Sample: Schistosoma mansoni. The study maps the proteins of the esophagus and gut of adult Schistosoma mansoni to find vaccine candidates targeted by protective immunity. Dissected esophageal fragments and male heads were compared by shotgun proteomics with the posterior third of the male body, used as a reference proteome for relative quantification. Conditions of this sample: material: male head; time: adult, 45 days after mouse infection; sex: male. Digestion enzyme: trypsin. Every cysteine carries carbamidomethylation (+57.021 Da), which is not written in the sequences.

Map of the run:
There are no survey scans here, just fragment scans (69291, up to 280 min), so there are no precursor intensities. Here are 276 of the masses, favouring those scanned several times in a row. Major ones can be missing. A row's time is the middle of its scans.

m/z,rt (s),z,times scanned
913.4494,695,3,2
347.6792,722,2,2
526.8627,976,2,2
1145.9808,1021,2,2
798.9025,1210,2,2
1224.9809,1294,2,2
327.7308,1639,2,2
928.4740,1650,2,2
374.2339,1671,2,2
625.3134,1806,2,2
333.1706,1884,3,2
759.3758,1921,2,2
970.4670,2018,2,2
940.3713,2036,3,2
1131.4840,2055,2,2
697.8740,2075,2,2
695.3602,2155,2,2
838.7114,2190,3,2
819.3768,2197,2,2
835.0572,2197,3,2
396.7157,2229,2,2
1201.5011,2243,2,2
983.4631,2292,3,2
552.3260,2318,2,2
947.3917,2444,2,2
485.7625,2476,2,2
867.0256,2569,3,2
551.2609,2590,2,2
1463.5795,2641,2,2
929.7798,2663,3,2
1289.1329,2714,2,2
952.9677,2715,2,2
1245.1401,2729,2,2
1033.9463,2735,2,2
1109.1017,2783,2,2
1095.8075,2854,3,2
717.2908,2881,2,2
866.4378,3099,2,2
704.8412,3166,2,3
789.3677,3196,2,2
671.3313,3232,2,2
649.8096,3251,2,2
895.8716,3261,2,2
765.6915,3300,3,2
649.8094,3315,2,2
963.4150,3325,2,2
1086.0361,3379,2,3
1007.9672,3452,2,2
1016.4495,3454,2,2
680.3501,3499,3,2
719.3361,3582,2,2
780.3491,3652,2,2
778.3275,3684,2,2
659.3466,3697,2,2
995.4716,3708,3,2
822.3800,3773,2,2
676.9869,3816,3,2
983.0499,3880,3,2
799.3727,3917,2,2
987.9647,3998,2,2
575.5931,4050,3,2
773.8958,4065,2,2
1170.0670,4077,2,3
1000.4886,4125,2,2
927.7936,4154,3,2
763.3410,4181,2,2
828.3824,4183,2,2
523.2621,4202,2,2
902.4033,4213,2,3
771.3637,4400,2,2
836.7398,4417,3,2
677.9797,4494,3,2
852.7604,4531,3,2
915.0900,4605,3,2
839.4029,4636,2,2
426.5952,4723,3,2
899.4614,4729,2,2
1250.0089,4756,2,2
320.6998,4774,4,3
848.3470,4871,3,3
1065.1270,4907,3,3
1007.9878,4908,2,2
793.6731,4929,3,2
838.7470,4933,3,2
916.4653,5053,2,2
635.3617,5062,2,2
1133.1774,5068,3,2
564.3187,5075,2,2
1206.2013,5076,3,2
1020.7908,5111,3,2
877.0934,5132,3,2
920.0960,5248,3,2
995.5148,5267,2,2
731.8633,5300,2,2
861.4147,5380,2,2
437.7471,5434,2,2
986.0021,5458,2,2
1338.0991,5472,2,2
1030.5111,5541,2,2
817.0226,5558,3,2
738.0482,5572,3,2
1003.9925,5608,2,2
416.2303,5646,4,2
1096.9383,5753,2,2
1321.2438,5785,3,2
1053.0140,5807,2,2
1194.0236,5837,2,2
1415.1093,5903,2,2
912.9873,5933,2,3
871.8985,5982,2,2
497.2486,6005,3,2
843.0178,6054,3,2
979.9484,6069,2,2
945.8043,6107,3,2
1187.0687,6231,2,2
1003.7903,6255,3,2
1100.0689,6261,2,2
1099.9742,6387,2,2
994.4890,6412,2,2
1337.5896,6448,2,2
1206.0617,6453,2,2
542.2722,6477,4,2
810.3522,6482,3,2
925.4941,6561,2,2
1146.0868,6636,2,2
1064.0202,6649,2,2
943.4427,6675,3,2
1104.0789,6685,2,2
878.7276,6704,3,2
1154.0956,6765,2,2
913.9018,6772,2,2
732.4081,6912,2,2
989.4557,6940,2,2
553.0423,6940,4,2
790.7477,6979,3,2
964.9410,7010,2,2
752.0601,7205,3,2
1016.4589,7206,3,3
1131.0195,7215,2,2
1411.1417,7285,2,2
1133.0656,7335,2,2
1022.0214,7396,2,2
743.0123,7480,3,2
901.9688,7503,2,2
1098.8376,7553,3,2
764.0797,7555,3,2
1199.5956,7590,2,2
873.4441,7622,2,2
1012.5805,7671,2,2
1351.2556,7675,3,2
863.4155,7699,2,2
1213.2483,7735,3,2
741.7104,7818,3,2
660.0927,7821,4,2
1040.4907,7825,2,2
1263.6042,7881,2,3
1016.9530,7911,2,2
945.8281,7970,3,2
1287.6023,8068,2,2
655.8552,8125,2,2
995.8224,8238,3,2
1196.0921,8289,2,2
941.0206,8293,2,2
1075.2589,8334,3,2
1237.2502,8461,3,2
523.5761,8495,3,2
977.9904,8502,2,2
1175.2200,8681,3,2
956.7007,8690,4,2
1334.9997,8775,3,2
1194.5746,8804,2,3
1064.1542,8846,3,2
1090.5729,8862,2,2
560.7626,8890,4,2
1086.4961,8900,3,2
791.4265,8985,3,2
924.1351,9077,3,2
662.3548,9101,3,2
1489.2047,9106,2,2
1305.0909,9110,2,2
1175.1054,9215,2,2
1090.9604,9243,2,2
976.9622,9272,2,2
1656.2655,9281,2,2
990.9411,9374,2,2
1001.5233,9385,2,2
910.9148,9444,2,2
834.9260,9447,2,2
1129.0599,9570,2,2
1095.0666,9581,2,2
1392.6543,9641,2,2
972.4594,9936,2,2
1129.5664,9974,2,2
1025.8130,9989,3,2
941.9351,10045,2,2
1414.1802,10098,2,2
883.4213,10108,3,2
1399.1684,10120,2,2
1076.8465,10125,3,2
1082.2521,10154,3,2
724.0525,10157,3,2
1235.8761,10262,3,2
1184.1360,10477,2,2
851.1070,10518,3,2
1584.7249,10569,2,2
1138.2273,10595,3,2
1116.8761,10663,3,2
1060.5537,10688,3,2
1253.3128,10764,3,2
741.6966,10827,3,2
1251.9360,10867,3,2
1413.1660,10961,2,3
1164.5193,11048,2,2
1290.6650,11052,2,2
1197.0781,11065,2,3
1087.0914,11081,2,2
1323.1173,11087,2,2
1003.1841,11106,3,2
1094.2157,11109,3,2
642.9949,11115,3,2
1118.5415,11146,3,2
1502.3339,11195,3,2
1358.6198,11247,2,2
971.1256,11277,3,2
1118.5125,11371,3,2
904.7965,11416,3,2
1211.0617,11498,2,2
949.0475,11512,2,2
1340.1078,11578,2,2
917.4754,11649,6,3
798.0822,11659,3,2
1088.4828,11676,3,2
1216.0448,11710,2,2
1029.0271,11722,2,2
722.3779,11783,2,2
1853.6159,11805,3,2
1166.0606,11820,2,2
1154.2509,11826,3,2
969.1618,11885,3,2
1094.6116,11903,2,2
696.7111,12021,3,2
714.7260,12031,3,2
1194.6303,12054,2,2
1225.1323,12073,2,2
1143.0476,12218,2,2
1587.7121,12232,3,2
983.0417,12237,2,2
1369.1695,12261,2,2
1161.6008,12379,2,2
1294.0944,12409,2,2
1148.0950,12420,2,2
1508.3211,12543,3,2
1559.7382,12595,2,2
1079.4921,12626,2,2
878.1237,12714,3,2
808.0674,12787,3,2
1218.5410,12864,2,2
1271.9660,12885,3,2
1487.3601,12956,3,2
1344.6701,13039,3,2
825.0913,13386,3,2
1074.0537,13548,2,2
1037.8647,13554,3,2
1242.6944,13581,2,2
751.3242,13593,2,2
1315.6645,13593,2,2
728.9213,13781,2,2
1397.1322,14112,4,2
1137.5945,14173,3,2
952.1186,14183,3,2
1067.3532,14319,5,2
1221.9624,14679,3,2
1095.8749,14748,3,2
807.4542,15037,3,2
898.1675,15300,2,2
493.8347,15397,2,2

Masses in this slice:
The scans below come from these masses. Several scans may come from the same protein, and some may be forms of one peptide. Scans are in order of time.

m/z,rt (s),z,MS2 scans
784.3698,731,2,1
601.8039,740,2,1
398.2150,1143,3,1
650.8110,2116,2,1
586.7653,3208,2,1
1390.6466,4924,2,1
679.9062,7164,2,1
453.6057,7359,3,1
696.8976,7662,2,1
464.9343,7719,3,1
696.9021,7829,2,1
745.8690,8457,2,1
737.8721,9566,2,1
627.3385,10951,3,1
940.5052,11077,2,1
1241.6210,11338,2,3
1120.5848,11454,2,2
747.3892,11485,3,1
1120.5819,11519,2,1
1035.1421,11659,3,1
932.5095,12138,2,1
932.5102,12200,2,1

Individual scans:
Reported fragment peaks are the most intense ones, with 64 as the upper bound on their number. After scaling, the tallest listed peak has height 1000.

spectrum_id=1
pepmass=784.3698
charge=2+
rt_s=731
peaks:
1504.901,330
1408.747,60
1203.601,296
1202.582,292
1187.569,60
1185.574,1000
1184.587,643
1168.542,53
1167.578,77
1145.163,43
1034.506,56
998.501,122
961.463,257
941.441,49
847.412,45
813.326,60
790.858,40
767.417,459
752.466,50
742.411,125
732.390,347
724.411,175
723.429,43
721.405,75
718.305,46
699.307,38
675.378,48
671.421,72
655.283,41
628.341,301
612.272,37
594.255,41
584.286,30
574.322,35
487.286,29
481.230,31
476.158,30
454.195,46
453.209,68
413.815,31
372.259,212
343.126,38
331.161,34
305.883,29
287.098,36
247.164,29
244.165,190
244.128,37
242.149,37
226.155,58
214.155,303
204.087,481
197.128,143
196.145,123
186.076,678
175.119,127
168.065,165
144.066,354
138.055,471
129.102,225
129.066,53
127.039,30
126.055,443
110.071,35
Suggested sequence: QINDGTSDKPK and O-linked sugar of composition HexNAc1Hex1 (+365.132 Da), position not fixed by the fragments
Posterior probability: 90%
Protein: Antigen 10-3 (P13492)
Peak identities:
m/z 244.165: y_2
m/z 372.259: y_3
m/z 487.286: y_4
m/z 574.322: y_5
m/z 732.390: y_7
m/z 847.412: y_8
m/z 961.463: y_9
m/z 481.230: y_9++
m/z 242.149: b_2
m/z 129.102: y_1-H2O
m/z 226.155: y_2-H2O
m/z 453.209: b_4-H2O
m/z 454.195: b_4-NH3
m/z 813.326: b_8-H2O
m/z 941.441: b_9-H2O
m/z 214.155: a_2
m/z 138.055: ox HexNAc fragment
m/z 144.066: ox HexNAc fragment
m/z 168.065: ox HexNAc-2H2O
m/z 186.076: ox HexNAc-H2O
m/z 204.087: ox HexNAc
m/z 1202.582: Y0
m/z 244.128: int(DK)
m/z 287.098: int(NDG)
m/z 331.161: int(SDK)

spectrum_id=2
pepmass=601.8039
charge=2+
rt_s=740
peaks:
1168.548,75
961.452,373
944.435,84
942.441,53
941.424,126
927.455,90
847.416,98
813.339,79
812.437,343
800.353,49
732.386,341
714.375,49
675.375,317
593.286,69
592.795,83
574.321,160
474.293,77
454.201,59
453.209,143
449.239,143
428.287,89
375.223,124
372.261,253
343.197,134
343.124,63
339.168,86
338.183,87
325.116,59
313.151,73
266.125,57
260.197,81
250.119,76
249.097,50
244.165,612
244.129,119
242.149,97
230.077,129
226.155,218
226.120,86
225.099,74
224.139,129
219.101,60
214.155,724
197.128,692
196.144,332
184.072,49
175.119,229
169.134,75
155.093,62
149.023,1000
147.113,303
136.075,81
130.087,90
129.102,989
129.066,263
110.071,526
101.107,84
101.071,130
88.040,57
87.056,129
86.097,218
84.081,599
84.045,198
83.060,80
Suggested sequence: QINDGTSDKPK
Posterior probability: 99%
Protein: Antigen 10-3 (P13492)
Peak identities:
m/z 147.113: y_1
m/z 244.165: y_2
m/z 372.261: y_3
m/z 574.321: y_5
m/z 675.375: y_6
m/z 338.183: y_6++
m/z 732.386: y_7
m/z 847.416: y_8
m/z 961.452: y_9
m/z 242.149: b_2
m/z 129.102: y_1-H2O
m/z 130.087: y_1-NH3
m/z 226.155: y_2-H2O
m/z 714.375: y_7-H2O
m/z 944.435: y_9-NH3
m/z 224.139: b_2-H2O
m/z 339.168: b_3-NH3
m/z 453.209: b_4-H2O
m/z 454.201: b_4-NH3
m/z 813.339: b_8-H2O
m/z 941.424: b_9-H2O
m/z 101.071: a_1
m/z 214.155: a_2
m/z 592.795: prec-H2O++
m/z 593.286: prec-NH3++
m/z 84.045: imm Q-NH3
m/z 84.081: imm K-NH3
m/z 86.097: imm L/I
m/z 87.056: imm N
m/z 88.040: imm D
m/z 101.107: imm K

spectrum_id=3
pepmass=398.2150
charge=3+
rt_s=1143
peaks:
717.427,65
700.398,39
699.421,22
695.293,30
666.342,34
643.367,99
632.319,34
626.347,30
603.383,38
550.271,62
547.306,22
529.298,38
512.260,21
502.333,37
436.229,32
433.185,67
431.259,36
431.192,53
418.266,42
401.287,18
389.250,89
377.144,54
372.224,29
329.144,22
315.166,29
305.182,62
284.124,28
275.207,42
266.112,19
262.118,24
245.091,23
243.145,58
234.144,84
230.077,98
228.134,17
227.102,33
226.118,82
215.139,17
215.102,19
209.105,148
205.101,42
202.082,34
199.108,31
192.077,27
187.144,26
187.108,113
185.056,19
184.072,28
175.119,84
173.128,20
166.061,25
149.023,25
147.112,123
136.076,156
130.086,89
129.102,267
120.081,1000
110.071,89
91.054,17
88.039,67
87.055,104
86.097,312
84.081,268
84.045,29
Suggested sequence: FNDVNTINKK
Posterior probability: 99%
Protein: Antigen 10-3 (P13492)
Peak identities:
m/z 147.112: y_1
m/z 275.207: y_2
m/z 389.250: y_3
m/z 502.333: y_4
m/z 603.383: y_5
m/z 717.427: y_6
m/z 262.118: b_2
m/z 377.144: b_3
m/z 129.102: y_1-H2O
m/z 130.086: y_1-NH3
m/z 372.224: y_3-NH3
m/z 700.398: y_6-NH3
m/z 245.091: b_2-NH3
m/z 187.108: int(DV-CO)
m/z 187.144: int(TI-CO)
m/z 202.082: int(ND-CO)
m/z 215.102: int(DV)
m/z 215.139: int(TI)
m/z 228.134: int(IN)
m/z 230.077: int(ND)
m/z 243.145: int(NK)
m/z 315.166: int(VNT)
m/z 329.144: int(NDV)
m/z 84.081: imm K-NH3
m/z 86.097: imm L/I
m/z 87.055: imm N
m/z 88.039: imm D
m/z 120.081: imm F
Apparently also in the isolation window: AHLNNPEIASK, charge 3, m/z 398.55; its peaks: b_2 209.105, y_2 234.144, y_3 305.182, y_4 418.266, b_4 436.229, y_5 547.306, b_5 550.271

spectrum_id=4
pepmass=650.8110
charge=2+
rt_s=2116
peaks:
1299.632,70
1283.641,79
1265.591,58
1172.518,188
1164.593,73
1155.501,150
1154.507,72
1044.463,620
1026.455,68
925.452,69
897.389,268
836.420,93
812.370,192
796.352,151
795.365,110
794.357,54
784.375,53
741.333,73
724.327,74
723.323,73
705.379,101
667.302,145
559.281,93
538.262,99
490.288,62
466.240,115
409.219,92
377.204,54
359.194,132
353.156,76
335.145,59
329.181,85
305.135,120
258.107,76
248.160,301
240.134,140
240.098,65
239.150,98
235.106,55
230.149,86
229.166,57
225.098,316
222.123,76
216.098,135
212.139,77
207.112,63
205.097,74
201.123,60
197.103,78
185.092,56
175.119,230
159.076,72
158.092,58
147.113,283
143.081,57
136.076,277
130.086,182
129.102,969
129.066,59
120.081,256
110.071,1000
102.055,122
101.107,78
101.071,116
Suggested sequence: KQFTEEEFSR
Posterior probability: 99%
Protein: Antigen 10-3 (P13492)
Peak identities:
m/z 175.119: y_1
m/z 409.219: y_3
m/z 538.262: y_4
m/z 667.302: y_5
m/z 796.352: y_6
m/z 897.389: y_7
m/z 1044.463: y_8
m/z 1172.518: y_9
m/z 158.092: y_1-NH3
m/z 1026.455: y_8-H2O
m/z 1154.507: y_9-H2O
m/z 1155.501: y_9-NH3
m/z 239.150: b_2-H2O
m/z 240.134: b_2-NH3
m/z 101.107: a_1
m/z 229.166: a_2
m/z 101.071: imm Q
m/z 102.055: imm E
m/z 120.081: imm F
Apparently also in the isolation window: HSQLMSGALETK, charge 2, m/z 651.33; its peaks: y_1 147.113, b_2 225.098, y_2 248.160, b_3 353.156, y_3 377.204, b_4 466.240, y_4 490.288, y_7 705.379, b_7 741.333, b_8 812.370, y_8 836.420, b_9 925.452, y_11 1164.593

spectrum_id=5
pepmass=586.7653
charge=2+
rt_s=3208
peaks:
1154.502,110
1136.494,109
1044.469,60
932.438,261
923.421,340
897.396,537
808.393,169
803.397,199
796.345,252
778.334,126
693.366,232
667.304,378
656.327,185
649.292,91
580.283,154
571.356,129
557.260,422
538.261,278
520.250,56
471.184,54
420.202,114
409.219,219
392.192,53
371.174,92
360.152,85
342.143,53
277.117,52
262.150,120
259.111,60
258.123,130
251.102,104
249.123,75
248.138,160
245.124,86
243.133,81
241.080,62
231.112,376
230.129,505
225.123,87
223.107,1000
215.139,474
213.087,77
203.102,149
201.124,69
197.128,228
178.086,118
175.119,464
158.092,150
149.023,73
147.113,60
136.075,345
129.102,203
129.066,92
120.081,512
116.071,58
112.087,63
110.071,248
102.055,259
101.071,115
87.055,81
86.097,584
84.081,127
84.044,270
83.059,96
Against scan 4, the neutral mass is about 128.09 Da lighter. Recurring here: that scan's y_1, y_3, y_4, y_5, y_6, y_7 and y_8.
Suggested sequence: QFTEEEFSR
Posterior probability: 99%
Protein: Antigen 10-3 (P13492)
Peak identities:
m/z 175.119: y_1
m/z 262.150: y_2
m/z 409.219: y_3
m/z 538.261: y_4
m/z 667.304: y_5
m/z 796.345: y_6
m/z 897.396: y_7
m/z 1044.469: y_8
m/z 158.092: y_1-NH3
m/z 245.124: y_2-NH3
m/z 392.192: y_3-NH3
m/z 520.250: y_4-H2O
m/z 649.292: y_5-H2O
m/z 778.334: y_6-H2O
m/z 258.123: b_2-H2O
m/z 360.152: b_3-NH3
m/z 101.071: a_1
m/z 248.138: a_2
m/z 84.044: imm E-H2O
m/z 102.055: imm E
m/z 112.087: imm R-NH3
m/z 120.081: imm F

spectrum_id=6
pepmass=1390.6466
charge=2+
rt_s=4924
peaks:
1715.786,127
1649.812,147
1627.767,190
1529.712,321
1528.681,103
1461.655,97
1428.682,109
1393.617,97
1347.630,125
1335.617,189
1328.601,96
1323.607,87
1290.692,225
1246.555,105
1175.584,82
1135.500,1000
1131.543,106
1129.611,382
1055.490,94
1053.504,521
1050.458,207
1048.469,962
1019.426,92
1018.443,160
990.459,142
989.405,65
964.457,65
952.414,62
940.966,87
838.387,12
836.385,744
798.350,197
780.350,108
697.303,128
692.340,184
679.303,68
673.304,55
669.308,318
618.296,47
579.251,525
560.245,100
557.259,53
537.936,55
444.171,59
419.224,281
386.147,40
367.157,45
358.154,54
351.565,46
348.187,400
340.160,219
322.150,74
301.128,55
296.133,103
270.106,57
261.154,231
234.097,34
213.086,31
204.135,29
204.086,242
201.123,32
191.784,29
Suggested sequence: TTHYGHTGYLNTVTVSPDGSLCASGGK
Posterior probability: 99%
Protein: Small ribosomal subunit protein RACK1 (Q8T6T3)
Peak identities:
m/z 204.135: y_2
m/z 261.154: y_3
m/z 348.187: y_4
m/z 419.224: y_5
m/z 579.251: y_6
m/z 692.340: y_7
m/z 836.385: y_9
m/z 1048.469: y_11
m/z 1135.500: y_12
m/z 1335.617: y_14
m/z 340.160: b_3
m/z 560.245: b_5
m/z 697.303: b_6
m/z 798.350: b_7
m/z 1018.443: b_9
m/z 322.150: b_3-H2O
m/z 780.350: b_7-H2O
m/z 1328.601: b_12-H2O
m/z 1529.712: b_14-NH3
m/z 1627.767: b_15-H2O
m/z 1715.786: b_16-NH3
m/z 669.308: a_6
m/z 201.123: int(TV)
m/z 213.086: int(PD)
m/z 270.106: int(PDG)
m/z 296.133: int(GHT)
m/z 301.128: int(HY)

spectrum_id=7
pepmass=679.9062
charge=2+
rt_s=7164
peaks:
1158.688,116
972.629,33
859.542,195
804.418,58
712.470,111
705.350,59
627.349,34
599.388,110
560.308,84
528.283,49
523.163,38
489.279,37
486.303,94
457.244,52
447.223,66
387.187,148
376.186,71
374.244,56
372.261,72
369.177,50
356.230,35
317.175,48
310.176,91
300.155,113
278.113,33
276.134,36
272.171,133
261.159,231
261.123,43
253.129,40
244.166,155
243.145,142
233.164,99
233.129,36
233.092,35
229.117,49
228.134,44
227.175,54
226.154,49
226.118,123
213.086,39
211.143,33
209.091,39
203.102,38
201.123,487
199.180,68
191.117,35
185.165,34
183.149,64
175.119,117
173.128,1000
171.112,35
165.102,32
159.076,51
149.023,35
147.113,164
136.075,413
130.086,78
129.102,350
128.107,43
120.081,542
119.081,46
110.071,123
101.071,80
Suggested sequence: SIADIFLINKPK
Posterior probability: 99%
Protein: Antigen 10-3 (P13492)
Peak identities:
m/z 147.113: y_1
m/z 244.166: y_2
m/z 372.261: y_3
m/z 486.303: y_4
m/z 599.388: y_5
m/z 712.470: y_6
m/z 859.542: y_7
m/z 972.629: y_8
m/z 1158.688: y_10
m/z 201.123: b_2
m/z 387.187: b_4
m/z 129.102: y_1-H2O
m/z 130.086: y_1-NH3
m/z 226.154: y_2-H2O
m/z 369.177: b_4-H2O
m/z 173.128: a_2
m/z 199.180: int(LI-CO)
m/z 227.175: int(LI)
m/z 228.134: int(IN)
m/z 229.117: int(DI)
m/z 233.164: int(IF-CO)
m/z 243.145: int(NK)
m/z 261.159: int(IF)
m/z 300.155: int(IAD)
m/z 356.230: int(INK)
m/z 374.244: int(IFL)
m/z 376.186: int(DIF)
m/z 447.223: int(ADIF)
m/z 120.081: imm F

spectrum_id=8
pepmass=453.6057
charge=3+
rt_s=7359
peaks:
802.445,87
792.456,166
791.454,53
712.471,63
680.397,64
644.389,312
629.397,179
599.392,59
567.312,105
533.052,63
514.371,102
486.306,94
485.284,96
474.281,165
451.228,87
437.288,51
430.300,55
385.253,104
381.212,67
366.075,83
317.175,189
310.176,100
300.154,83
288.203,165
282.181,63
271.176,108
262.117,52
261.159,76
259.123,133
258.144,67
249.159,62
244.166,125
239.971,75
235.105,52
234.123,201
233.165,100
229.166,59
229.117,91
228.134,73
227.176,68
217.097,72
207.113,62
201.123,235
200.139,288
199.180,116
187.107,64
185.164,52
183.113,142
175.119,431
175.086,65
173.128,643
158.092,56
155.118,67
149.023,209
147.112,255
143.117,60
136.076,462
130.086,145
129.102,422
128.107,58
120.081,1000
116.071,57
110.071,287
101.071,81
Same neutral mass as scan 7, at another charge, but 3 min later. The peaks in common include that scan's b_2, y_1, y_2, y_4, y_5 and y_6.
Suggested sequence: SIADIFLINKPK
Posterior probability: 99%
Protein: Antigen 10-3 (P13492)
Peak identities:
m/z 147.112: y_1
m/z 244.166: y_2
m/z 486.306: y_4
m/z 599.392: y_5
m/z 712.471: y_6
m/z 201.123: b_2
m/z 129.102: y_1-H2O
m/z 130.086: y_1-NH3
m/z 183.113: b_2-H2O
m/z 173.128: a_2
m/z 300.154: int(IAD)
m/z 120.081: imm F

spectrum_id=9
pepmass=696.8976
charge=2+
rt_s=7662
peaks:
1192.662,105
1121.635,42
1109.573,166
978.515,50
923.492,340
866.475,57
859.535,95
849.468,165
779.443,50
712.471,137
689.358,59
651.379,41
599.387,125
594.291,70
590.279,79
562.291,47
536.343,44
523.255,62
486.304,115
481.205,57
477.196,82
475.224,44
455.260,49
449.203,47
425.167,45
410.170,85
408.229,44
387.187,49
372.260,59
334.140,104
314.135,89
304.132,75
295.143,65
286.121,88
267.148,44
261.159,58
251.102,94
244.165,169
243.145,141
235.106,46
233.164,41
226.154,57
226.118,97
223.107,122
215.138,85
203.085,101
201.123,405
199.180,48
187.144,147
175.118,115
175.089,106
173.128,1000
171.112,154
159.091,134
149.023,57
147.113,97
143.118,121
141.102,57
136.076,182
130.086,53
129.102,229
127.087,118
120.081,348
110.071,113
Suggested sequence: SIADFFLINKPK
Posterior probability: 99%
Protein: a variant or close relative of Antigen 10-3 (P13492)
Peak identities:
m/z 147.113: y_1
m/z 244.165: y_2
m/z 372.260: y_3
m/z 486.304: y_4
m/z 599.387: y_5
m/z 712.471: y_6
m/z 859.535: y_7
m/z 1121.635: y_9
m/z 1192.662: y_10
m/z 201.123: b_2
m/z 387.187: b_4
m/z 129.102: y_1-H2O
m/z 130.086: y_1-NH3
m/z 226.154: y_2-H2O
m/z 173.128: a_2
m/z 334.140: int(ADF)
m/z 408.229: int(FFL)
m/z 410.170: int(DFF)
m/z 481.205: int(ADFF)
m/z 523.255: int(DFFL)
m/z 120.081: imm F
Apparently also in the isolation window: AVLWGSGAYIISR, charge 2, m/z 696.88; its peaks: b_2 171.112, y_1 175.118, y_5 651.379, y_7 779.443, y_8 866.475, y_9 923.492, y_10 1109.573

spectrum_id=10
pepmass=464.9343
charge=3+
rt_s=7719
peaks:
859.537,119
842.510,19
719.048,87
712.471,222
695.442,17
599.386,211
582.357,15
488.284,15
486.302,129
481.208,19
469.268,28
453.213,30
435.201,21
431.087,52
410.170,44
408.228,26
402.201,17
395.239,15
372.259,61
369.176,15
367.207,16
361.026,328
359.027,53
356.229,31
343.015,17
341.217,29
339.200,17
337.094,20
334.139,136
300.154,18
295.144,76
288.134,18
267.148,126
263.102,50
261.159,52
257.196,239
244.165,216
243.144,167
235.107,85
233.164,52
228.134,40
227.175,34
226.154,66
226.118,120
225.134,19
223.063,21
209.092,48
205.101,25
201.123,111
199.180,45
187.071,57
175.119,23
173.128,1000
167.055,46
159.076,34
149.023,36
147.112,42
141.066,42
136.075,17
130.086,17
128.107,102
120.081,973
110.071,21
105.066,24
The same neutral mass as scan 9, at another charge. Shared peaks include scan 9's b_2, y_1, y_2, y_3, y_4, y_5, y_6 and y_7.
Suggested sequence: SIADFFLINKPK
Posterior probability: 99%
Protein: a variant or close relative of Antigen 10-3 (P13492)
Peak identities:
m/z 147.112: y_1
m/z 244.165: y_2
m/z 372.259: y_3
m/z 486.302: y_4
m/z 599.386: y_5
m/z 712.471: y_6
m/z 859.537: y_7
m/z 201.123: b_2
m/z 130.086: y_1-NH3
m/z 226.154: y_2-H2O
m/z 582.357: y_5-NH3
m/z 695.442: y_6-NH3
m/z 842.510: y_7-NH3
m/z 369.176: b_4-H2O
m/z 173.128: a_2
m/z 159.076: int(AD-CO)
m/z 187.071: int(AD)
m/z 199.180: int(LI-CO)
m/z 227.175: int(LI)
m/z 228.134: int(IN)
m/z 233.164: int(FL-CO)
m/z 235.107: int(DF-CO)
m/z 243.144: int(NK)
m/z 261.159: int(FL)
m/z 263.102: int(DF)
m/z 267.148: int(FF-CO)
m/z 295.144: int(FF)
m/z 300.154: int(IAD)
m/z 334.139: int(ADF)
m/z 341.217: int(LIN)
m/z 356.229: int(INK)
m/z 408.228: int(FFL)
m/z 410.170: int(DFF)
m/z 481.208: int(ADFF)
m/z 488.284: int(FLIN)
m/z 120.081: imm F

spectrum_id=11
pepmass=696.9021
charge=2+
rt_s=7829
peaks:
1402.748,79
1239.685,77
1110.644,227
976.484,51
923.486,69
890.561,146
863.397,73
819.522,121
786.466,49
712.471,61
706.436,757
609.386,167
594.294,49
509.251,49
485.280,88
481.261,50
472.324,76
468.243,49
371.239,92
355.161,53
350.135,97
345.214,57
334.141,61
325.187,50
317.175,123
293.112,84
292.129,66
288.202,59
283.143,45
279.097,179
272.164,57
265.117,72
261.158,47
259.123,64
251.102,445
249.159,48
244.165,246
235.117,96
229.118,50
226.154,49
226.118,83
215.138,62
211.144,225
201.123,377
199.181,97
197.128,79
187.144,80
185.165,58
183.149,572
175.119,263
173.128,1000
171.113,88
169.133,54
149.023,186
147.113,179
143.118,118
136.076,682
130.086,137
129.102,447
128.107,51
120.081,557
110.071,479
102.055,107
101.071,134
The same neutral mass as scan 10, in a different charge state, but 2 min later. The peaks in common include scan 10's b_2, y_1, y_2 and y_6.
Suggested sequence: SIADFFLINKPK
Posterior probability: 90%
Protein: a variant or close relative of Antigen 10-3 (P13492)
Peak identities:
m/z 147.113: y_1
m/z 244.165: y_2
m/z 712.471: y_6
m/z 201.123: b_2
m/z 272.164: b_3
m/z 129.102: y_1-H2O
m/z 130.086: y_1-NH3
m/z 226.154: y_2-H2O
m/z 173.128: a_2
m/z 334.141: int(ADF)
m/z 120.081: imm F

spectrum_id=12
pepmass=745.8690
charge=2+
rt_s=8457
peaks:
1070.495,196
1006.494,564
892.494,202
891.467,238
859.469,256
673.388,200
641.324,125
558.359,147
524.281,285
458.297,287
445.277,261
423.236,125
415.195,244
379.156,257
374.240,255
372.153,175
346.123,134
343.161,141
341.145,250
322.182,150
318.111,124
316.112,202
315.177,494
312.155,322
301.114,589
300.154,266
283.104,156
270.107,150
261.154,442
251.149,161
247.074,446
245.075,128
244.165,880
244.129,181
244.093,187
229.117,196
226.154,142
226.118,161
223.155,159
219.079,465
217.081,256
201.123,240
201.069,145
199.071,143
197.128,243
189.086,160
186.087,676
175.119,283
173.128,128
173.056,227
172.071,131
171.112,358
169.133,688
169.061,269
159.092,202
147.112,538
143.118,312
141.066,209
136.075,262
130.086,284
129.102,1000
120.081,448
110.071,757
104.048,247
Suggested sequence: DGQAM[Oxidation]LWDLALNK
Posterior probability: 98%
Protein: Small ribosomal subunit protein RACK1 (Q8T6T3)
Peak identities:
m/z 147.112: y_1
m/z 261.154: y_2
m/z 374.240: y_3
m/z 445.277: y_4
m/z 558.359: y_5
m/z 673.388: y_6
m/z 859.469: y_7
m/z 173.056: b_2
m/z 301.114: b_3
m/z 372.153: b_4
m/z 129.102: y_1-H2O
m/z 130.086: y_1-NH3
m/z 244.129: y_2-NH3
m/z 283.104: b_3-H2O
m/z 300.154: int(DLA)
m/z 415.195: int(LWD)
m/z 159.092: imm W

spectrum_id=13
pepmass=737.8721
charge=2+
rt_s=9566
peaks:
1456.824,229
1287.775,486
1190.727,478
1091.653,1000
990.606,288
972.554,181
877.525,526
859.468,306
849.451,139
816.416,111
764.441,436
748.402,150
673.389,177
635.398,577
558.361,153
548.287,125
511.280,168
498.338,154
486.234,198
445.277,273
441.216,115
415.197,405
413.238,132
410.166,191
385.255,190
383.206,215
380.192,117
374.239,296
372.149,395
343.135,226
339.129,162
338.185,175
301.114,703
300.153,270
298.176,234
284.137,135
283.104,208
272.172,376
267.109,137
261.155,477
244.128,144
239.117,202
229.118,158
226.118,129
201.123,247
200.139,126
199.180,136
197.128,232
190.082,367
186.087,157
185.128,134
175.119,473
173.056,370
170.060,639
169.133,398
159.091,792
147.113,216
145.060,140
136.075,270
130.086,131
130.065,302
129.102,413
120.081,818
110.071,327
Relative to scan 12, the neutral mass is about 15.99 Da lighter. Shared peaks include that scan's b_4, y_1, y_2, y_3, y_4, y_5, y_6 and y_7.
Suggested sequence: DGQAMLWDLALNK
Posterior probability: 99%
Protein: Small ribosomal subunit protein RACK1 (Q8T6T3)
Peak identities:
m/z 147.113: y_1
m/z 261.155: y_2
m/z 374.239: y_3
m/z 445.277: y_4
m/z 558.361: y_5
m/z 673.389: y_6
m/z 859.468: y_7
m/z 972.554: y_8
m/z 173.056: b_2
m/z 301.114: b_3
m/z 372.149: b_4
m/z 129.102: y_1-H2O
m/z 130.086: y_1-NH3
m/z 244.128: y_2-NH3
m/z 283.104: b_3-H2O
m/z 145.060: a_2
m/z 300.153: int(DLA)
m/z 413.238: int(DLAL)
m/z 415.197: int(LWD)
m/z 486.234: int(WDLA)
m/z 159.091: imm W
Apparently also in the isolation window: WPVTLLEHILPR, charge 2, m/z 737.43; its peaks: y_1 175.119, y_2 272.172, b_2 284.137, b_3 383.206, y_3 385.255, y_4 498.338, y_5 635.398, y_6 764.441, y_7 877.525, y_8 990.606, y_9 1091.653, y_10 1190.727, y_11 1287.775

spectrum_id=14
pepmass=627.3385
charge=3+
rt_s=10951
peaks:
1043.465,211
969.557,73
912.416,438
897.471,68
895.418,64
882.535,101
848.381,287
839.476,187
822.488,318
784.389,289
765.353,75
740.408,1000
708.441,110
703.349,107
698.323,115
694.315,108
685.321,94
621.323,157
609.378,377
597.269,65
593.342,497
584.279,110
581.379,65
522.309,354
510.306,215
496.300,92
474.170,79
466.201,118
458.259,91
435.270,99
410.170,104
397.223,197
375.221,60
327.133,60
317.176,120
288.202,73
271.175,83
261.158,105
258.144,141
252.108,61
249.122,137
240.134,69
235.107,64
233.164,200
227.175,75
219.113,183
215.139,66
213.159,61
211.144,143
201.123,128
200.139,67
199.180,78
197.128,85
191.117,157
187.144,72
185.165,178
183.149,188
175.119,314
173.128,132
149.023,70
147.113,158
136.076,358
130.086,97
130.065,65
Suggested sequence: VPLWIVNPLYYM[Oxidation]VEK
Posterior probability: 99%
Protein: Antigen 10-3 (P13492)
Peak identities:
m/z 147.113: y_1
m/z 375.221: y_3
m/z 685.321: y_5
m/z 848.381: y_6
m/z 197.128: b_2
m/z 496.300: b_4
m/z 609.378: b_5
m/z 708.441: b_6
m/z 822.488: b_7
m/z 130.086: y_1-NH3
m/z 258.144: y_2-H2O
m/z 458.259: y_4-CH4SO
m/z 784.389: y_6-CH4SO
m/z 897.471: y_7-CH4SO
m/z 581.379: a_5
m/z 621.323: prec-H2O+++
m/z 397.223: int(PLW)
m/z 474.170: int(YYM[Oxidation])
m/z 510.306: int(PLWI)
m/z 136.076: imm Y
Apparently also in the isolation window: FAVEHNVDMVFASFIR, charge 3, m/z 627.98; its peaks: y_1 175.119, b_2 219.113, y_2 288.202, y_3 435.270, b_5 584.279, y_5 593.342, b_6 698.323, y_6 740.408, y_7 839.476, b_8 912.416, b_9 1043.465

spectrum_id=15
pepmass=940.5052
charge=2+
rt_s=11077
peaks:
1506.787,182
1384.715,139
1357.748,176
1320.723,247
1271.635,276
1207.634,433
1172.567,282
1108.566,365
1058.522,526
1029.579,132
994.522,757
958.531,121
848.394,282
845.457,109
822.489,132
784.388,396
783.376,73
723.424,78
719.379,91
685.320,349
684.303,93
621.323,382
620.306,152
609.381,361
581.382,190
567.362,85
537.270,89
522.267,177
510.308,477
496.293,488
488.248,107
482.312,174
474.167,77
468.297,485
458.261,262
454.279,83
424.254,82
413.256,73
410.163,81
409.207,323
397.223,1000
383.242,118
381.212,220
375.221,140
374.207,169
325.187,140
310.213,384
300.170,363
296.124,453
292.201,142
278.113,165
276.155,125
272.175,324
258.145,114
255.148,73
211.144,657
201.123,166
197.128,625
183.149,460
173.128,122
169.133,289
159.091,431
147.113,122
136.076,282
Same neutral mass as scan 14, at another charge, but 2 min later. Shared peaks include scan 14's b_2, b_4, b_5, b_7, y_1, y_3, y_5 and y_6.
Suggested sequence: VPLWIVNPLYYM[Oxidation]VEK
Posterior probability: 99%
Protein: Antigen 10-3 (P13492)
Peak identities:
m/z 147.113: y_1
m/z 276.155: y_2
m/z 375.221: y_3
m/z 522.267: y_4
m/z 685.320: y_5
m/z 848.394: y_6
m/z 1058.522: y_8
m/z 1172.567: y_9
m/z 1271.635: y_10
m/z 1384.715: y_11
m/z 197.128: b_2
m/z 310.213: b_3
m/z 496.293: b_4
m/z 609.381: b_5
m/z 822.489: b_7
m/z 258.145: y_2-H2O
m/z 458.261: y_4-CH4SO
m/z 621.323: y_5-CH4SO
m/z 784.388: y_6-CH4SO
m/z 994.522: y_8-CH4SO
m/z 1108.566: y_9-CH4SO
m/z 1207.634: y_10-CH4SO
m/z 1320.723: y_11-CH4SO
m/z 292.201: b_3-H2O
m/z 169.133: a_2
m/z 468.297: a_4
m/z 581.382: a_5
m/z 325.187: int(NPL)
m/z 374.207: int(PLY)
m/z 397.223: int(PLW)
m/z 413.256: int(LWI)
m/z 424.254: int(IVNP)
m/z 474.167: int(YYM[Oxidation])
m/z 488.248: int(NPLY)
m/z 510.308: int(PLWI)
m/z 537.270: int(PLYY)
m/z 684.303: int(PLYYM[Oxidation])
m/z 723.424: int(PLWIVN)
m/z 783.376: int(PLYYM[Oxidation]V)
m/z 136.076: imm Y
m/z 159.091: imm W

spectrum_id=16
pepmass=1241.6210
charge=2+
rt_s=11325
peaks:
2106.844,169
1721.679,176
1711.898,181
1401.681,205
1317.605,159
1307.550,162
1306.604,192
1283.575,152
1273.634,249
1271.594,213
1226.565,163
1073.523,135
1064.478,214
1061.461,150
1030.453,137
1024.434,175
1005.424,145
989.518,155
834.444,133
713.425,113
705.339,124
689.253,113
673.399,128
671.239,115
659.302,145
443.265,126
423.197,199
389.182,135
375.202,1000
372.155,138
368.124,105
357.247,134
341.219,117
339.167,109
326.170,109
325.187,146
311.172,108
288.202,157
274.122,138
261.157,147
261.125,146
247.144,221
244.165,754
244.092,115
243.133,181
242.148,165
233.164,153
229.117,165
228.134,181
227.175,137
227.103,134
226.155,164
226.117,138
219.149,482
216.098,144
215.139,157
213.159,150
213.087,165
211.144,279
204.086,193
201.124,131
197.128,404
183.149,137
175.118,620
Suggested sequence: FVQIM[Oxidation]GYLLEDDDTLELNLPK
Posterior probability: 90%
Protein: Antigen 10-3 (P13492)
Peak identities:
m/z 244.165: y_2
m/z 357.247: y_3
m/z 713.425: y_6
m/z 1401.681: y_12
m/z 247.144: b_2
m/z 375.202: b_3
m/z 226.155: y_2-H2O
m/z 219.149: a_2
m/z 325.187: int(NLP)
m/z 341.219: int(VQI)
m/z 389.182: int(QIM[Oxidation])

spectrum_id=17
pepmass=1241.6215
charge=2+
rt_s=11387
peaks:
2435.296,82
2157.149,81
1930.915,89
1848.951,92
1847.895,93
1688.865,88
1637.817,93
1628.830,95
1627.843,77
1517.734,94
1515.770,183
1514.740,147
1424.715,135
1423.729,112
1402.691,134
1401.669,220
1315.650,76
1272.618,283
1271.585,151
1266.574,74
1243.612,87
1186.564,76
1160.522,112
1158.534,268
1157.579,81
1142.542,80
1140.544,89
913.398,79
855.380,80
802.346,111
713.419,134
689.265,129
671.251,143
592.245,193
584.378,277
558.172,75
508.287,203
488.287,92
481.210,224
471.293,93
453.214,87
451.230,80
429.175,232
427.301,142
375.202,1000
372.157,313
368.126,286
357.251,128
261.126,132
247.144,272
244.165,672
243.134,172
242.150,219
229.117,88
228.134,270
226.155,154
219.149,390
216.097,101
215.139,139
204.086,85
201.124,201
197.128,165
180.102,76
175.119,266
The same precursor as scan 16. The peaks in common include that scan's b_2, b_3, y_2, y_3, y_6 and y_12.
Suggested sequence: FVQIM[Oxidation]GYLLEDDDTLELNLPK
Posterior probability: 99%
Protein: Antigen 10-3 (P13492)
Peak identities:
m/z 244.165: y_2
m/z 357.251: y_3
m/z 471.293: y_4
m/z 584.378: y_5
m/z 713.419: y_6
m/z 1272.618: y_11
m/z 1401.669: y_12
m/z 1514.740: y_13
m/z 1627.843: y_14
m/z 247.144: b_2
m/z 375.202: b_3
m/z 488.287: b_4
m/z 226.155: y_2-H2O
m/z 219.149: a_2
m/z 368.126: int(M[Oxidation]GY)
m/z 481.210: int(IM[Oxidation]GY)

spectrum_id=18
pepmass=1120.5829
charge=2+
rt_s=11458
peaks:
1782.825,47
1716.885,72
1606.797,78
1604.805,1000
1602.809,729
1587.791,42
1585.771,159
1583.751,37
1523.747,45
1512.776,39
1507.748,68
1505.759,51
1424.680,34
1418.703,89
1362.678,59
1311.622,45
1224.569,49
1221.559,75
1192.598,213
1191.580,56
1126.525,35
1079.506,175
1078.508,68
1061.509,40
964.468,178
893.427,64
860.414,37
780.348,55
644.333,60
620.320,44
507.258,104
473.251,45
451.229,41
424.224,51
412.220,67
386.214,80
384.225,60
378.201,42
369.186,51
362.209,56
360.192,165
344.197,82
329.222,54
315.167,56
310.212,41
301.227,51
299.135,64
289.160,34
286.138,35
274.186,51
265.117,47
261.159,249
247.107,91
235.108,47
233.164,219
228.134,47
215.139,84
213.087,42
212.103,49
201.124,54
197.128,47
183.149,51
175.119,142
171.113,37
Suggested sequence: FLYTLPSGGIINALCFSPNR
Posterior probability: 99%
Protein: Small ribosomal subunit protein RACK1 (Q8T6T3)
Peak identities:
m/z 175.119: y_1
m/z 289.160: y_2
m/z 386.214: y_3
m/z 473.251: y_4
m/z 620.320: y_5
m/z 780.348: y_6
m/z 893.427: y_7
m/z 964.468: y_8
m/z 1078.508: y_9
m/z 1191.580: y_10
m/z 1418.703: y_13
m/z 1505.759: y_14
m/z 1602.809: y_15
m/z 261.159: b_2
m/z 424.224: b_3
m/z 369.186: y_3-NH3
m/z 644.333: y_11-NH3++
m/z 1585.771: y_15-NH3
m/z 507.258: b_4-H2O
m/z 233.164: a_2
m/z 171.113: int(GI)
m/z 197.128: int(TL-H2O)
m/z 212.103: int(PN)
m/z 215.139: int(TL)
m/z 228.134: int(IN)
m/z 235.108: int(FS)
m/z 247.107: int(YT-H2O)
m/z 265.117: int(YT)
m/z 299.135: int(SPN)
m/z 315.167: int(SGGI)
m/z 360.192: int(LYT-H2O)
m/z 378.201: int(LYT)
m/z 412.220: int(PSGGI)

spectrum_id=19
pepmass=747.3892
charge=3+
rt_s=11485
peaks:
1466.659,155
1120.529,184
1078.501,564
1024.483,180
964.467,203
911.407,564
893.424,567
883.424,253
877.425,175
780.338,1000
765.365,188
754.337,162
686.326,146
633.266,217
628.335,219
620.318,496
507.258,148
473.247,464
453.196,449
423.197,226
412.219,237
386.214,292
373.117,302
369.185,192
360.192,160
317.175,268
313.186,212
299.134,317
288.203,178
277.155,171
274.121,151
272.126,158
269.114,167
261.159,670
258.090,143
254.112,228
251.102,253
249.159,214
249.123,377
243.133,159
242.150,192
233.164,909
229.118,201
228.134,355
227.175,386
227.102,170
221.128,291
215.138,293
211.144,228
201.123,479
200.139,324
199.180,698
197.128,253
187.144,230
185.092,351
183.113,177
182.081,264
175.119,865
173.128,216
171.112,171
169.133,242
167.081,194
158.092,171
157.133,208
Same neutral mass as scan 18, at another charge and at about the same time. Recurring here: that scan's y_1, y_3, y_4, y_5, y_6, y_7, y_8 and y_9.
Suggested sequence: FLYTLPSGGIINALCFSPNR
Posterior probability: 90%
Protein: Small ribosomal subunit protein RACK1 (Q8T6T3)
Peak identities:
m/z 175.119: y_1
m/z 386.214: y_3
m/z 473.247: y_4
m/z 620.318: y_5
m/z 780.338: y_6
m/z 893.424: y_7
m/z 964.467: y_8
m/z 1078.501: y_9
m/z 261.159: b_2
m/z 158.092: y_1-NH3
m/z 369.185: y_3-NH3
m/z 507.258: b_4-H2O
m/z 233.164: a_2
m/z 228.134: int(GGI)
m/z 299.134: int(SPN)
m/z 412.219: int(PSGGI)

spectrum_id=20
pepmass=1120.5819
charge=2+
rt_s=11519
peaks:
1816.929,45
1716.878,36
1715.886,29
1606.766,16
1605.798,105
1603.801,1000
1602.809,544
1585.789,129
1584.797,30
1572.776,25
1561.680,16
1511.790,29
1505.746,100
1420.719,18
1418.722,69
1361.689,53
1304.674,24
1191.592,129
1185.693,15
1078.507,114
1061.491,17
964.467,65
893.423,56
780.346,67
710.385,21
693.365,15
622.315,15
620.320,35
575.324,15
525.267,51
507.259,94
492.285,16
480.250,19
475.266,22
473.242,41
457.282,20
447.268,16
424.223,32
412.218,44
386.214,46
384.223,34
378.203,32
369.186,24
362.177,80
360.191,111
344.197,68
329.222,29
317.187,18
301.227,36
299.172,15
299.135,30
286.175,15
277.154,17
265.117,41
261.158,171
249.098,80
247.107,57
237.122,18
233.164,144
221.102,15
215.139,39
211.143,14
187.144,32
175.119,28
Same precursor as scan 18. The peaks in common include that scan's y_6, y_7, y_8, y_9, y_10, y_13, y_14 and y_15.
Suggested sequence: FLYTLPSGGIINALCFSPNR
Posterior probability: 99%
Protein: Small ribosomal subunit protein RACK1 (Q8T6T3)
Peak identities:
m/z 175.119: y_1
m/z 386.214: y_3
m/z 473.242: y_4
m/z 620.320: y_5
m/z 780.346: y_6
m/z 893.423: y_7
m/z 964.467: y_8
m/z 1078.507: y_9
m/z 1191.592: y_10
m/z 1304.674: y_11
m/z 1361.689: y_12
m/z 1418.722: y_13
m/z 1505.746: y_14
m/z 1602.809: y_15
m/z 1715.886: y_16
m/z 1816.929: y_17
m/z 261.158: b_2
m/z 424.223: b_3
m/z 525.267: b_4
m/z 369.186: y_3-NH3
m/z 1061.491: y_9-NH3
m/z 1584.797: y_15-H2O
m/z 1585.789: y_15-NH3
m/z 507.259: b_4-H2O
m/z 1603.801: b_15-NH3
m/z 233.164: a_2
m/z 187.144: int(TL-CO)
m/z 211.143: int(LP)
m/z 215.139: int(TL)
m/z 237.122: int(YT-CO)
m/z 247.107: int(YT-H2O)
m/z 265.117: int(YT)
m/z 277.154: int(LY)
m/z 299.135: int(SPN)
m/z 299.172: int(INA)
m/z 360.191: int(LYT-H2O)
m/z 378.203: int(LYT)
m/z 412.218: int(PSGGI)
m/z 1716.878: y_16 isotope

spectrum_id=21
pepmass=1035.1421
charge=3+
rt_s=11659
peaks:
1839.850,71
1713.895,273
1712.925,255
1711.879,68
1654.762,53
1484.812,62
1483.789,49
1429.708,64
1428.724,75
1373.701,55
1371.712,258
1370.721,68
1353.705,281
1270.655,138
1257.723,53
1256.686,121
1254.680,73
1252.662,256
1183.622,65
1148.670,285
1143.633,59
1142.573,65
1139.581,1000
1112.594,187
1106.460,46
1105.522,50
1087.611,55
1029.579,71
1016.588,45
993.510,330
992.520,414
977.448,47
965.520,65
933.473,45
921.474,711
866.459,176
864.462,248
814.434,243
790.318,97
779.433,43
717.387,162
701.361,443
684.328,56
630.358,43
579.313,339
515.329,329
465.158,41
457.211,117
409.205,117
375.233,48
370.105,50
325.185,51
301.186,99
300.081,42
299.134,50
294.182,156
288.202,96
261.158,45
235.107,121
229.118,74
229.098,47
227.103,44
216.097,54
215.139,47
Suggested sequence: QSTPSCTCLAWSADGQTLFAGFSDNLIR
Posterior probability: 90%
Protein: Small ribosomal subunit protein RACK1 (Q8T6T3)
Peak identities:
m/z 288.202: y_2
m/z 515.329: y_4
m/z 630.358: y_5
m/z 717.387: y_6
m/z 864.462: y_7
m/z 921.474: y_8
m/z 992.520: y_9
m/z 1139.581: y_10
m/z 1252.662: y_11
m/z 1353.705: y_12
m/z 216.097: b_2
m/z 1106.460: b_10
m/z 299.134: b_3-H2O

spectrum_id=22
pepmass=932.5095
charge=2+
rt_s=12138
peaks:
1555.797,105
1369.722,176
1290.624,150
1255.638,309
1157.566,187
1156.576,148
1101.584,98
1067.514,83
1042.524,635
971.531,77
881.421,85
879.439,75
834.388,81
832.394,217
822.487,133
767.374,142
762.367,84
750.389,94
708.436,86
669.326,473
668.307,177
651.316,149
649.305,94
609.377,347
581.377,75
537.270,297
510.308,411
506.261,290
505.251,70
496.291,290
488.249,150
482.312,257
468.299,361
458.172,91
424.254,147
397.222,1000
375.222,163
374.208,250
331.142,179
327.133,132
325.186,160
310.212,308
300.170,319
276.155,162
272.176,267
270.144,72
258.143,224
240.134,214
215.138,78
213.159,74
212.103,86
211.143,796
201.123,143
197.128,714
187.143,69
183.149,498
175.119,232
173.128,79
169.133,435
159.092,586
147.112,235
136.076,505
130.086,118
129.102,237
Against scan 14, this peptide measures about 15.99 Da lighter. The peaks in common include scan 14's b_2, b_4, b_5, b_6, b_7, y_1 and y_3. Shifted by that mass: that scan's y_5 to 669.326, y_6 to 832.394.
Suggested sequence: VPLWIVNPLYYMVEK
Posterior probability: 99%
Protein: Antigen 10-3 (P13492)
Peak identities:
m/z 147.112: y_1
m/z 276.155: y_2
m/z 375.222: y_3
m/z 506.261: y_4
m/z 669.326: y_5
m/z 832.394: y_6
m/z 1042.524: y_8
m/z 1156.576: y_9
m/z 1255.638: y_10
m/z 197.128: b_2
m/z 310.212: b_3
m/z 496.291: b_4
m/z 609.377: b_5
m/z 708.436: b_6
m/z 822.487: b_7
m/z 129.102: y_1-H2O
m/z 130.086: y_1-NH3
m/z 258.143: y_2-H2O
m/z 488.249: y_4-H2O
m/z 651.316: y_5-H2O
m/z 169.133: a_2
m/z 468.299: a_4
m/z 581.377: a_5
m/z 183.149: int(PL-CO)
m/z 211.143: int(PL)
m/z 212.103: int(NP)
m/z 213.159: int(IV)
m/z 272.176: int(LW-CO)
m/z 300.170: int(LW)
m/z 325.186: int(NPL)
m/z 327.133: int(YY)
m/z 374.208: int(PLY)
m/z 397.222: int(PLW)
m/z 424.254: int(IVNP)
m/z 458.172: int(YYM)
m/z 510.308: int(PLWI)
m/z 537.270: int(PLYY)
m/z 668.307: int(PLYYM)
m/z 767.374: int(PLYYMV)
m/z 136.076: imm Y
m/z 159.092: imm W

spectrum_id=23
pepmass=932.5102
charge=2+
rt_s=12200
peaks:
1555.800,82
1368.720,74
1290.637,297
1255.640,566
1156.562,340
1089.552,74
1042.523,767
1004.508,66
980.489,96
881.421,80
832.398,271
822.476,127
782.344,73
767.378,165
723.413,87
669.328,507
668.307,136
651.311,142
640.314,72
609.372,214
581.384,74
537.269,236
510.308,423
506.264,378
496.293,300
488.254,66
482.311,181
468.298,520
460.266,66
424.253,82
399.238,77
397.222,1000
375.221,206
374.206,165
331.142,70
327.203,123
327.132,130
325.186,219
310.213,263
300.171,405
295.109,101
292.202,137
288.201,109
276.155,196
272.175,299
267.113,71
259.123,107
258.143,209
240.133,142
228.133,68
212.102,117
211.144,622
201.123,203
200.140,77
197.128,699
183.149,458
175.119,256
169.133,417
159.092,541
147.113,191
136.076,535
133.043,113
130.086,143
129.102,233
Same precursor as scan 22. Shared peaks include that scan's y_2, y_3, y_4, y_5, y_6, y_8, y_9 and y_10.
Suggested sequence: VPLWIVNPLYYMVEK
Posterior probability: 99%
Protein: Antigen 10-3 (P13492)
Peak identities:
m/z 147.113: y_1
m/z 276.155: y_2
m/z 375.221: y_3
m/z 506.264: y_4
m/z 669.328: y_5
m/z 832.398: y_6
m/z 1042.523: y_8
m/z 1156.562: y_9
m/z 1255.640: y_10
m/z 1368.720: y_11
m/z 197.128: b_2
m/z 310.213: b_3
m/z 496.293: b_4
m/z 609.372: b_5
m/z 822.476: b_7
m/z 129.102: y_1-H2O
m/z 130.086: y_1-NH3
m/z 258.143: y_2-H2O
m/z 488.254: y_4-H2O
m/z 651.311: y_5-H2O
m/z 292.202: b_3-H2O
m/z 169.133: a_2
m/z 468.298: a_4
m/z 183.149: int(PL-CO)
m/z 211.144: int(PL)
m/z 212.102: int(NP)
m/z 267.113: int(YM-CO)
m/z 272.175: int(LW-CO)
m/z 295.109: int(YM)
m/z 300.171: int(LW)
m/z 325.186: int(NPL)
m/z 327.132: int(YY)
m/z 327.203: int(IVN)
m/z 374.206: int(PLY)
m/z 397.222: int(PLW)
m/z 399.238: int(WIV)
m/z 424.253: int(IVNP)
m/z 510.308: int(PLWI)
m/z 537.269: int(PLYY)
m/z 668.307: int(PLYYM)
m/z 723.413: int(PLWIVN)
m/z 767.378: int(PLYYMV)
m/z 136.076: imm Y
m/z 159.092: imm W

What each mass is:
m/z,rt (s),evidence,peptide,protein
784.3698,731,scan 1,QINDGTSDKPK with O-linked sugar of composition HexNAc1Hex1 (+365.132 Da) (unlocalised),Antigen 10-3 (P13492)
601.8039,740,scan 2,QINDGTSDKPK,Antigen 10-3 (P13492)
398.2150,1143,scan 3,FNDVNTINKK,Antigen 10-3 (P13492)
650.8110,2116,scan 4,KQFTEEEFSR,Antigen 10-3 (P13492)
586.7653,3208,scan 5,QFTEEEFSR,Antigen 10-3 (P13492)
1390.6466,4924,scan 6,TTHYGHTGYLNTVTVSPDGSLCASGGK,Small ribosomal subunit protein RACK1 (Q8T6T3)
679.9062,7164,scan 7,SIADIFLINKPK,Antigen 10-3 (P13492)
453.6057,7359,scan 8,SIADIFLINKPK,Antigen 10-3 (P13492)
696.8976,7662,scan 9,SIADFFLINKPK,a variant or close relative of Antigen 10-3 (P13492)
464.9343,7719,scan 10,SIADFFLINKPK,a variant or close relative of Antigen 10-3 (P13492)
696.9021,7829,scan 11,SIADFFLINKPK,a variant or close relative of Antigen 10-3 (P13492)
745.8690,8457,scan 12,DGQAM[Oxidation]LWDLALNK,Small ribosomal subunit protein RACK1 (Q8T6T3)
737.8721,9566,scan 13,DGQAMLWDLALNK,Small ribosomal subunit protein RACK1 (Q8T6T3)
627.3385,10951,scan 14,VPLWIVNPLYYM[Oxidation]VEK,Antigen 10-3 (P13492)
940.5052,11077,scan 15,VPLWIVNPLYYM[Oxidation]VEK,Antigen 10-3 (P13492)
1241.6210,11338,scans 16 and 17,FVQIM[Oxidation]GYLLEDDDTLELNLPK,Antigen 10-3 (P13492)
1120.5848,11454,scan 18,FLYTLPSGGIINALCFSPNR,Small ribosomal subunit protein RACK1 (Q8T6T3)
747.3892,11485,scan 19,FLYTLPSGGIINALCFSPNR,Small ribosomal subunit protein RACK1 (Q8T6T3)
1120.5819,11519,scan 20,FLYTLPSGGIINALCFSPNR,Small ribosomal subunit protein RACK1 (Q8T6T3)
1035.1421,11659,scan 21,QSTPSCTCLAWSADGQTLFAGFSDNLIR,Small ribosomal subunit protein RACK1 (Q8T6T3)
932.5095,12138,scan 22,VPLWIVNPLYYMVEK,Antigen 10-3 (P13492)
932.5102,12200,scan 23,VPLWIVNPLYYMVEK,Antigen 10-3 (P13492)

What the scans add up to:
- Scans 1, 2, 3, 4, 5, 7, 8, 9, 10, 11, 14, 15, 16, 17, 22 and 23: 8 peptides of Antigen 10-3 (P13492) or of its close relatives.
- Scans 6, 12, 13, 18, 19, 20 and 21: 4 peptides of Small ribosomal subunit protein RACK1 (Q8T6T3). These scans cover residues 186-245 and 283-310 of its 315 residues.